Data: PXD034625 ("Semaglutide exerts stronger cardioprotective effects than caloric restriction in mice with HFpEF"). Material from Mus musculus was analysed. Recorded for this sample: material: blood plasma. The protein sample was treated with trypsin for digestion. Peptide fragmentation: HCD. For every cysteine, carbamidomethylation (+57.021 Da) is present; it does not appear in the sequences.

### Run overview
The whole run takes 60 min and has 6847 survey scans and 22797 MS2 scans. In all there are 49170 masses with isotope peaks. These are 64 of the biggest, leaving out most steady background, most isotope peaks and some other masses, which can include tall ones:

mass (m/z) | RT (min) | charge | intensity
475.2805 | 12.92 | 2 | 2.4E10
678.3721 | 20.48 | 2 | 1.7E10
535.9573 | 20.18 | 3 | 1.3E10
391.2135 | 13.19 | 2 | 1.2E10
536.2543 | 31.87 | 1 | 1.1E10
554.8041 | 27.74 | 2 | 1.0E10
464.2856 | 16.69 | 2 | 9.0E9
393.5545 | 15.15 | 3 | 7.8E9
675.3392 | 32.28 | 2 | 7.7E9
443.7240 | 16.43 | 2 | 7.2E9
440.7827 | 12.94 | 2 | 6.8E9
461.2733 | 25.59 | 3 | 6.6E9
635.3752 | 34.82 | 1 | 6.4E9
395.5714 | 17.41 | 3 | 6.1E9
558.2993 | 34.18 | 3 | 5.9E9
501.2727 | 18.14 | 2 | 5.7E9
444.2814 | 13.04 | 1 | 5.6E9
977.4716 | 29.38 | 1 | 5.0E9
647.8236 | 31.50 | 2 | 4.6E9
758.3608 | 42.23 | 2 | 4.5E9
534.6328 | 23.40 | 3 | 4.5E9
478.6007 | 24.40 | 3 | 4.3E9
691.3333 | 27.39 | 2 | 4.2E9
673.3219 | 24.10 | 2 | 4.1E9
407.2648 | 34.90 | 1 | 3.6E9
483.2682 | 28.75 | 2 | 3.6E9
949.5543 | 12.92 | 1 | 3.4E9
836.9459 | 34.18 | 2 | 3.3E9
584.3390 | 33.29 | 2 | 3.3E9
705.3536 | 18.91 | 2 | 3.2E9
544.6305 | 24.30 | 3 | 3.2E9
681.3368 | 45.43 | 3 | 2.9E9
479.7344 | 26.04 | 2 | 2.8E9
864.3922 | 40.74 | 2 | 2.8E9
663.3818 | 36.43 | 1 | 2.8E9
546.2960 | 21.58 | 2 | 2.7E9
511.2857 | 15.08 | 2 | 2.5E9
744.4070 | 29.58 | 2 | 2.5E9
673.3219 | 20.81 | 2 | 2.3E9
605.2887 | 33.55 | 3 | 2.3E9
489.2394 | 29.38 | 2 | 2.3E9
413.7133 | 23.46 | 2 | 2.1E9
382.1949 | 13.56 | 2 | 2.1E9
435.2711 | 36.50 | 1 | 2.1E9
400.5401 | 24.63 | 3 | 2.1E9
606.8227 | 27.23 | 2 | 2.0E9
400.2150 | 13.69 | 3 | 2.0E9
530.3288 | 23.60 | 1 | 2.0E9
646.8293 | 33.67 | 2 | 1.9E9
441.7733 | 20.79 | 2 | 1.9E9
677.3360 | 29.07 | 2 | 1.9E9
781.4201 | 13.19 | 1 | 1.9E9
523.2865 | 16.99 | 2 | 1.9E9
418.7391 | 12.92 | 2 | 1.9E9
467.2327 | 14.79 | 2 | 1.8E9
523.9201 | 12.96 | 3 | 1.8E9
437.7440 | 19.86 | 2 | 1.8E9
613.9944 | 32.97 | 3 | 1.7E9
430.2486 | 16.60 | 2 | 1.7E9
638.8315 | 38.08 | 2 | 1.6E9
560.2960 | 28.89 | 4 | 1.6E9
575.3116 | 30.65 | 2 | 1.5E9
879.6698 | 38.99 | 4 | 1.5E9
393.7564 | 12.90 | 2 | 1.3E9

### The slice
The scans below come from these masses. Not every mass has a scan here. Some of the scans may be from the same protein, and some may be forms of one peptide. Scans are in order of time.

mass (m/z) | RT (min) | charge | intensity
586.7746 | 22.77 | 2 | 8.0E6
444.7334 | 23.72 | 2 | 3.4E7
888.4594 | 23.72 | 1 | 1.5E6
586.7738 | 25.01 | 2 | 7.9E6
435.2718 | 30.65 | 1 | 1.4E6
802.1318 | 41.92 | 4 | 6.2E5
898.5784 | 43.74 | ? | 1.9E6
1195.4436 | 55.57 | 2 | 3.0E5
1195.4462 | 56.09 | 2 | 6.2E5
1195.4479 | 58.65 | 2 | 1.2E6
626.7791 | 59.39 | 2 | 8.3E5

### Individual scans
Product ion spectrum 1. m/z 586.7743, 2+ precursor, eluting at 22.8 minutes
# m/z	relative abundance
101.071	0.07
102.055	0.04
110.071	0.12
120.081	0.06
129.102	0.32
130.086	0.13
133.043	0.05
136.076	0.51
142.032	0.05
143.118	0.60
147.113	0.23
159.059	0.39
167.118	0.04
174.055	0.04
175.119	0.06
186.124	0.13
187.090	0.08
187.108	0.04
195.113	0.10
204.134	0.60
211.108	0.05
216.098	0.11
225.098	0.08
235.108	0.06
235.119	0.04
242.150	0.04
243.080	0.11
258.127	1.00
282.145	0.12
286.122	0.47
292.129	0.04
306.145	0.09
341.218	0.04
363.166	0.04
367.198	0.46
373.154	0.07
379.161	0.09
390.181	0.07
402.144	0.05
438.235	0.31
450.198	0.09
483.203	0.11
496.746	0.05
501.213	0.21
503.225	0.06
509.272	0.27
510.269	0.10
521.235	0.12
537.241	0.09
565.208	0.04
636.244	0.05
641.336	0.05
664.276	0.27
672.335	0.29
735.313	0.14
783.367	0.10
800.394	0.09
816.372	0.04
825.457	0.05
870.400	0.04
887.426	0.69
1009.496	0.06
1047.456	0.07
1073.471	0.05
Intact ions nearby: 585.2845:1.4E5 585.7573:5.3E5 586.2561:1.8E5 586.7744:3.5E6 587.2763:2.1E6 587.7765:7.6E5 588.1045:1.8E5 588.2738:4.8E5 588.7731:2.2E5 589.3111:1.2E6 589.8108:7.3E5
Match: [Delta:H(2)C(2)]-VCSQYAAYGK
ID confidence: 90%
Lower-ranked matches: none
Source protein: Vitamin D-binding protein (Gc, P21614)
Fragment annotation:
ion	m/z
imm Q	101.071
y1-H2O	129.102
y1-NH3	130.086
imm C(cam)	133.043
imm Y	136.076
y1	147.113
y2-H2O	186.124
y2-NH3	187.108
y2	204.134
int(SQ)	216.098
int(YA)	235.108
a2	258.127
b2	286.122
int(QY)	292.129
int(YAA)	306.145
int(QYA)	363.166
y3	367.198
b3	373.154
int(SQY)	379.161
y4	438.235
int(SQYA)	450.198
b4-H2O	483.203
b4	501.213
y5	509.272
b5	664.276
y6	672.335
b6	735.313
y7-NH3	783.367
y7	800.394
y8-NH3	870.400
y8	887.426
y9	1047.456

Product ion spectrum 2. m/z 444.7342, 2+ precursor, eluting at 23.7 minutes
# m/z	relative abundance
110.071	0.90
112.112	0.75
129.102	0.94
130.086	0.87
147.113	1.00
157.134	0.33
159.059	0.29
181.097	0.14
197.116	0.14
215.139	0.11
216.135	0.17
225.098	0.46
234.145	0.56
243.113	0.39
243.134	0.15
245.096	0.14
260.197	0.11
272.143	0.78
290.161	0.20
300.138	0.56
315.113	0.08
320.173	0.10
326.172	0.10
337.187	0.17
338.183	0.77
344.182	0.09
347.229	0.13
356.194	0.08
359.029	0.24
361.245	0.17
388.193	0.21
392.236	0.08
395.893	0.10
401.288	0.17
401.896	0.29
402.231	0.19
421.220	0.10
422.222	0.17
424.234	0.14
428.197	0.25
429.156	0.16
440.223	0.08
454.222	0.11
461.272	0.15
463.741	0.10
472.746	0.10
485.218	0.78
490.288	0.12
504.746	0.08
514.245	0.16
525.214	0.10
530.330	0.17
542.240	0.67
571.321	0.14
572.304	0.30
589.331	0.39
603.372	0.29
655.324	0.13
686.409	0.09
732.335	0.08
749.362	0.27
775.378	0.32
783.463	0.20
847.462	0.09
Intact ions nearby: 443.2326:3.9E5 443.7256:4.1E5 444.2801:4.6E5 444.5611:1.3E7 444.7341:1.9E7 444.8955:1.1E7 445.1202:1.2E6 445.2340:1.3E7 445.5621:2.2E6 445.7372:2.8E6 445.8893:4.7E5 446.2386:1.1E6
Match: [Delta:H(2)C(2)]-ICQNLSK
ID confidence: 90%
Lower-ranked matches: none
Source protein: Vitamin D-binding protein (Gc, P21614)
Fragment annotation:
ion	m/z
a1	112.112
y1-H2O	129.102
y1-NH3	130.086
y1	147.113
y2-H2O	216.135
y2	234.145
a2	272.143
b2	300.138
y3	347.229
int(QNL)	356.194
b3	428.197
y4	461.272
a4	514.245
b4-NH3	525.214
b4	542.240
y5-H2O	571.321
y5-NH3	572.304
y5	589.331
b5	655.324
y6-NH3	732.335
y6	749.362

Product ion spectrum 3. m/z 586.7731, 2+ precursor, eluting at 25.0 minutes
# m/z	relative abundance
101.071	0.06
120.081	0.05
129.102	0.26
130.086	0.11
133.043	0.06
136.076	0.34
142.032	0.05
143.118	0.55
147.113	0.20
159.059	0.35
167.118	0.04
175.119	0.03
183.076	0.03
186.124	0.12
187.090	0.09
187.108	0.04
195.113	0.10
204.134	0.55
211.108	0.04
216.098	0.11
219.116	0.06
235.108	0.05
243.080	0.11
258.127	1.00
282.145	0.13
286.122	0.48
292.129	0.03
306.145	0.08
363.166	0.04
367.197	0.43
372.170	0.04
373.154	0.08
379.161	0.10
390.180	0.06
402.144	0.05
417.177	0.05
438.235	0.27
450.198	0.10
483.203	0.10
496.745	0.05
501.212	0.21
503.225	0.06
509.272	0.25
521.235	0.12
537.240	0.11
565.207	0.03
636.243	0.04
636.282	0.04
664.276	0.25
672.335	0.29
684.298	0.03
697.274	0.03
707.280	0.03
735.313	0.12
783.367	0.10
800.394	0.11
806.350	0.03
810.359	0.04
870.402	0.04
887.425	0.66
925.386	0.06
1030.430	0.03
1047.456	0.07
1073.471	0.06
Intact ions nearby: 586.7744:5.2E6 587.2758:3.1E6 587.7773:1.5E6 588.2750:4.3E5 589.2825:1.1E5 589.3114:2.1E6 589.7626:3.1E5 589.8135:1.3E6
The same precursor as scan 1, but 2 min later. Recurring here: that scan's y2, y3, y4, y5, y6, y7, y8 and y9.
Match: [Delta:H(2)C(2)]-VCSQYAAYGK
ID confidence: 90%
Lower-ranked matches: none
Source protein: Vitamin D-binding protein (Gc, P21614)
Fragment annotation:
ion	m/z
imm Q	101.071
y1-H2O	129.102
y1-NH3	130.086
imm C(cam)	133.043
imm Y	136.076
y1	147.113
y2-H2O	186.124
y2-NH3	187.108
y2	204.134
int(SQ)	216.098
int(YA)	235.108
a2	258.127
b2	286.122
int(QY)	292.129
int(YAA)	306.145
int(QYA)	363.166
y3	367.197
b3	373.154
int(SQY)	379.161
y4	438.235
int(SQYA)	450.198
b4-H2O	483.203
b4	501.212
y5	509.272
a5	636.282
b5	664.276
y6	672.335
b6	735.313
y7-NH3	783.367
y7	800.394
b7	806.350
y8-NH3	870.402
y8	887.425
y9-NH3	1030.430
y9	1047.456

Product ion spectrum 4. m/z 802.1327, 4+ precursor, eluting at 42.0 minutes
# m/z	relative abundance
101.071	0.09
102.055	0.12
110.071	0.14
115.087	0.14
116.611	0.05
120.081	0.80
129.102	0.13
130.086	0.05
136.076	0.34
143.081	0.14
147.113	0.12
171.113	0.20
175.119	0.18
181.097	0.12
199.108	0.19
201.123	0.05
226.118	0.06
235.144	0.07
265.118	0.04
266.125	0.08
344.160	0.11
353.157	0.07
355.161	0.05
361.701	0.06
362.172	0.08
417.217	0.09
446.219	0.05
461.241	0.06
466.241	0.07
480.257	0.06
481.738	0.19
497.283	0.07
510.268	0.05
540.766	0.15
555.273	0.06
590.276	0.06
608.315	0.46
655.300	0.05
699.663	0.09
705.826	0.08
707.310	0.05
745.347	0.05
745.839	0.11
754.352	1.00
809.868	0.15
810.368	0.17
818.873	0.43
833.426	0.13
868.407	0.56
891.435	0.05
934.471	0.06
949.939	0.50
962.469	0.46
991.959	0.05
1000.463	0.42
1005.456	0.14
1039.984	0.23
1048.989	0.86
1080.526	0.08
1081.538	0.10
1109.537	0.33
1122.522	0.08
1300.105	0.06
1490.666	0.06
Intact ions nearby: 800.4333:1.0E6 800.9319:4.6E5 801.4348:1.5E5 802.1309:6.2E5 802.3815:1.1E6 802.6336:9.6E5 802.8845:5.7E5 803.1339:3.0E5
Match: AALSHQPQEFPTYVEPTNDEICEAFRR
ID confidence: 99%
Lower-ranked matches: none
Source protein: Vitamin D-binding protein (Gc, P21614)
Fragment annotation:
ion	m/z
imm Q	101.071
imm E	102.055
imm H	110.071
a2	115.087
imm F	120.081
imm Y	136.076
b2	143.081
int(PT-CO)	171.113
y1	175.119
int(PT-H2O)	181.097
int(PT)	199.108
int(LS)	201.123
int(QP)	226.118
int(TY)	265.118
int(HQ)	266.125
int(PTY-H2O)	344.160
int(SHQ)	353.157
int(PQE)	355.161
int(PTY)	362.172
b8²⁺	417.217
int(PTYV)	461.241
int(LSHQ)	466.241
b5	480.257
b9²⁺	481.738
y8²⁺	540.766
b10²⁺	555.273
b6	608.315
y10²⁺	655.300
y17³⁺	699.663
y11²⁺	705.826
y12-H2O²⁺	745.347
y12-NH3²⁺	745.839
y12²⁺	754.352
y13-H2O²⁺	809.868
y13-H2O²⁺ 13C	810.368
y13²⁺	818.873
b8	833.426
y14²⁺	868.407
a9	934.471
y15²⁺	949.939
b9	962.469
y16-NH3²⁺	991.959
y16²⁺	1000.463
y17-H2O²⁺	1039.984
y17²⁺	1048.989
y8	1080.526
a10	1081.538
b10	1109.537
y18²⁺	1122.522
y12-NH3	1490.666

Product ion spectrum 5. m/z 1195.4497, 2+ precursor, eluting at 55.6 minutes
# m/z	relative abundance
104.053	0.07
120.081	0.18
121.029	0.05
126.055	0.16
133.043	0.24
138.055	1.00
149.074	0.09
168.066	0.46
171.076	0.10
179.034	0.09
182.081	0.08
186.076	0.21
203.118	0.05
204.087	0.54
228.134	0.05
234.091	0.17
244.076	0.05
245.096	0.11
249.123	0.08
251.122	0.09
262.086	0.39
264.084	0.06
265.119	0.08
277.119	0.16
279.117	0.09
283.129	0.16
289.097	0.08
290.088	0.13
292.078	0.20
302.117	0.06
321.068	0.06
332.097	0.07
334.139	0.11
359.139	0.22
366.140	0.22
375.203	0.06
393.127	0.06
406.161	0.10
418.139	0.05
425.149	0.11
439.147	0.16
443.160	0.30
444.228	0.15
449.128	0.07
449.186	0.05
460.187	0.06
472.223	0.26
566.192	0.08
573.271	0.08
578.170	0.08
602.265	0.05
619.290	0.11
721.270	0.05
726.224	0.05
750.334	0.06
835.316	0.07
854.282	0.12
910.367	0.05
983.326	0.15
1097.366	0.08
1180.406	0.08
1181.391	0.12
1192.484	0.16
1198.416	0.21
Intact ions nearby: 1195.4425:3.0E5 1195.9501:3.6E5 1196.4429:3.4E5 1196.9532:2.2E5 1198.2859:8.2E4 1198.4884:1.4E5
Match: FEECCQENTPM[Oxidation]NIFMCTY
ID confidence: 85%
Lower-ranked matches: FEECCQENTP[Oxidation]MNIFMCTY - 10%
The peaks do not settle the modification site.
Source protein: Vitamin D-binding protein (Gc, P21614)
Fragment annotation under the best match:
ion	m/z
imm M	104.053
imm F	120.081
imm C(cam)	133.043
y1	182.081
a2	249.123
y2-H2O	265.119
b2	277.119
y2	283.129
int(PM[Oxidation]N)	359.139
int(NIF)	375.203
int(MCT)	393.127
b3	406.161
int(CQE)	418.139
y3-H2O	425.149
int(FMC)	439.147
y3	443.160
int(CCQ)	449.128
int(NTPM[Oxidation])	460.187
int(PM[Oxidation]NI)	472.223
b4	566.192
int(ECCQ)	578.170
int(PM[Oxidation]NIF)	619.290
y5	721.270
b5	726.224
int(PM[Oxidation]NIFM)	750.334
b6	854.282
b7	983.326
b8	1097.366
b9-H2O	1180.406
b9-NH3	1181.391
y9	1192.484
b9	1198.416

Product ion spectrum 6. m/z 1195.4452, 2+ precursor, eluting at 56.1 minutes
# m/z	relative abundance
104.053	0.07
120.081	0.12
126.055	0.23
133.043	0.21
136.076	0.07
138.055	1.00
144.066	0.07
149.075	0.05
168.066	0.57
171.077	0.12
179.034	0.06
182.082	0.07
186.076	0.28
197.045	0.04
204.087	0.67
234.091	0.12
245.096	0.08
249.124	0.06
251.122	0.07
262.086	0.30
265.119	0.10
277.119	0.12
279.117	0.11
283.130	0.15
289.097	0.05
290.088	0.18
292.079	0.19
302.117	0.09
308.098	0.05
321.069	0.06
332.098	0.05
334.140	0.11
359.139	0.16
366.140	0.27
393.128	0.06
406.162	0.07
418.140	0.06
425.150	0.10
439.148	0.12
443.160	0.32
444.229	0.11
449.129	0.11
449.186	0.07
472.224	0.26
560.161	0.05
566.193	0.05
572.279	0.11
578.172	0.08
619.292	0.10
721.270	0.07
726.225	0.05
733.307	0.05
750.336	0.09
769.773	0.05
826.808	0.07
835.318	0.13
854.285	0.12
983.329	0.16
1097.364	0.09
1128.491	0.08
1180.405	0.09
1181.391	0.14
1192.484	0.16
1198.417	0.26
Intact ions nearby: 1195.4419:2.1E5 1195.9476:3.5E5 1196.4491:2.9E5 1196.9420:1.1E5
Same precursor as scan 5. Recurring here: scan 5's b7, b8, b9, y1, y2, y3, y5 and y9.
Match: FEECCQENTPM[Oxidation]NIFMCTY
ID confidence: 90%
Lower-ranked matches: FEECCQENTP[Oxidation]MNIFMCTY - 10%
The peaks do not settle the modification site.
Source protein: Vitamin D-binding protein (Gc, P21614)
Fragment annotation under the best match:
ion	m/z
imm M	104.053
imm F	120.081
imm C(cam)	133.043
imm Y	136.076
y1	182.082
a2	249.124
y2-H2O	265.119
b2	277.119
y2	283.130
int(PM[Oxidation]N)	359.139
int(MCT)	393.128
b3	406.162
int(CQE)	418.140
y3-H2O	425.150
int(FMC)	439.148
y3	443.160
int(CCQ)	449.129
int(PM[Oxidation]NI)	472.224
b4	566.193
int(ECCQ)	578.172
int(PM[Oxidation]NIF)	619.292
y5	721.270
b5	726.225
int(PM[Oxidation]NIFM)	750.336
b6	854.285
b7	983.329
b8	1097.364
y9-CH4SO	1128.491
b9-H2O	1180.405
b9-NH3	1181.391
y9	1192.484
b9	1198.417

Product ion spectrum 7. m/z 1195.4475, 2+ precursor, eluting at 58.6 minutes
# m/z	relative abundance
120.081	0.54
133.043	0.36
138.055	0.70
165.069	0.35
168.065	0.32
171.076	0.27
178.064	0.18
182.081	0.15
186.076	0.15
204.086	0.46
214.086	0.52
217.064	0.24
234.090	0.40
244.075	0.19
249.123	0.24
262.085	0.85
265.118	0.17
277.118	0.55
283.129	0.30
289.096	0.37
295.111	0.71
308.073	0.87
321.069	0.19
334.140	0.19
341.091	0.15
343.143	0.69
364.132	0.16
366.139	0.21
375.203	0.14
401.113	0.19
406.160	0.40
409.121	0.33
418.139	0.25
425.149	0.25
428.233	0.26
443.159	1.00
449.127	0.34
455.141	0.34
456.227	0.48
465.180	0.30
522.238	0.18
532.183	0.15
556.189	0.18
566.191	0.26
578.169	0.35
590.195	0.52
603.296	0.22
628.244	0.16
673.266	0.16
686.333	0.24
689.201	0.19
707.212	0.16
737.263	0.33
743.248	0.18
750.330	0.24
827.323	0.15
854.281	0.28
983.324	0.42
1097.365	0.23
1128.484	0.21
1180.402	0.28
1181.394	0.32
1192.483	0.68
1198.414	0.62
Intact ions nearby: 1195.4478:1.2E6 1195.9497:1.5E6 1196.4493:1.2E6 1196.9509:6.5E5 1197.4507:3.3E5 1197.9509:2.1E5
The same precursor as scan 5, but 3 min later. A modification may sit on another residue here, which would move the fragments between the two sites. Shared peaks include scan 5's b6, b7, b8, b9, y1, y2, y3 and y9.
Match: FEECCQENTPMNIFM[Oxidation]CTY
ID confidence: 99%
Lower-ranked matches: none
Source protein: Vitamin D-binding protein (Gc, P21614)
Fragment annotation:
ion	m/z
imm F	120.081
imm C(cam)	133.043
y1	182.081
a2	249.123
y2-H2O	265.118
b2	277.118
y2	283.129
int(PMN)	343.143
int(NIF)	375.203
b3	406.160
int(M[Oxidation]CT)	409.121
int(CQE)	418.139
y3-H2O	425.149
y3	443.159
int(CCQ)	449.127
int(FM[Oxidation]C)	455.141
int(PMNI)	456.227
int(NIFM[Oxidation])	522.238
int(CQEN)	532.183
int(FM[Oxidation]CT)	556.189
b4	566.191
int(ECCQ)	578.169
y4	590.195
int(PMNIF)	603.296
y5-CH4SO	673.266
y5	737.263
int(PMNIFM[Oxidation])	750.330
b6	854.281
b7	983.324
b8	1097.365
y9-CH4SO	1128.484
b9-H2O	1180.402
b9-NH3	1181.394
y9	1192.483
b9	1198.414

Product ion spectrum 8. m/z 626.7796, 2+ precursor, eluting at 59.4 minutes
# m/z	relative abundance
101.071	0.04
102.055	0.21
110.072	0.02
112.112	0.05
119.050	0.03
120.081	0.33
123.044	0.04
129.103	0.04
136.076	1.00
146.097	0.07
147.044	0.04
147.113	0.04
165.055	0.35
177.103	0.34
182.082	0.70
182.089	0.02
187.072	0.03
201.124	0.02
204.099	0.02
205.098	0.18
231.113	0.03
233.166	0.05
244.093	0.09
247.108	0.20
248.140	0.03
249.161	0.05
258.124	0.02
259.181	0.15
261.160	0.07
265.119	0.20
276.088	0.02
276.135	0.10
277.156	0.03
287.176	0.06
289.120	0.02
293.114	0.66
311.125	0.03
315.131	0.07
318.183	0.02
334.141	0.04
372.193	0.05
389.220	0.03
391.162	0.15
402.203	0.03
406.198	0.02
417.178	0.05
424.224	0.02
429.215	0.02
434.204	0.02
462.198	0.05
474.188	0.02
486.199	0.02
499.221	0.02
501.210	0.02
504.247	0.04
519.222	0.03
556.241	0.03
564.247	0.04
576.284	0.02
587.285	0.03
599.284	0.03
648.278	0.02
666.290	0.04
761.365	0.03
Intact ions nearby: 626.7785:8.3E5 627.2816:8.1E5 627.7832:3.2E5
Match: GFADQFLYEY
ID confidence: 99%
Lower-ranked matches: none
Source protein: Vitamin D-binding protein (Gc, P21614)
Fragment annotation:
ion	m/z
imm Q	101.071
imm E	102.055
imm F	120.081
imm Y	136.076
a2	177.103
y1	182.082
int(AD)	187.072
b2	205.098
int(FL-CO)	233.166
int(DQ)	244.093
a3	248.140
int(LY-CO)	249.161
b3-H2O	258.124
int(FL)	261.160
b3	276.135
int(LY)	277.156
y2-H2O	293.114
y2	311.125
int(ADQ)	315.131
int(FAD)	334.141
int(QFL)	389.220
b4	391.162
int(LYE)	406.198
int(FLY)	424.224
int(FADQ)	462.198
y3	474.188
b5-H2O	501.210
int(DQFL)	504.247
b5	519.222
b6-H2O	648.278
b6	666.290
b7-H2O	761.365

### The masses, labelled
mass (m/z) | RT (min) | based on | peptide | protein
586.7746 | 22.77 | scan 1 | [Delta:H(2)C(2)]-VCSQYAAYGK | Gc
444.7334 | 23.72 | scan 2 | [Delta:H(2)C(2)]-ICQNLSK | Gc
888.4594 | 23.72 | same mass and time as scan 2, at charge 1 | [Delta:H(2)C(2)]-ICQNLSK | Gc
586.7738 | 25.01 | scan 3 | [Delta:H(2)C(2)]-VCSQYAAYGK | Gc
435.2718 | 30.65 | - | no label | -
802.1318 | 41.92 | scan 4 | AALSHQPQEFPTYVEPTNDEICEAFRR | Gc
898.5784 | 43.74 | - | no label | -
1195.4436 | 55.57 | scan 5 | FEECCQENTPM[Oxidation]NIFMCTY (site uncertain) | Gc
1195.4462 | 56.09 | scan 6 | FEECCQENTPM[Oxidation]NIFMCTY (site uncertain) | Gc
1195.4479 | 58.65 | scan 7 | FEECCQENTPMNIFM[Oxidation]CTY | Gc
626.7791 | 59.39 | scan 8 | GFADQFLYEY | Gc

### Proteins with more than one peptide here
- Scans 1, 2, 3, 4, 5, 6, 7 and 8: 5 peptides of Vitamin D-binding protein (Gc, P21614). These scans cover residues 124-150, 154-163, 219-228, 285-291 and 296-313 of its 476 residues.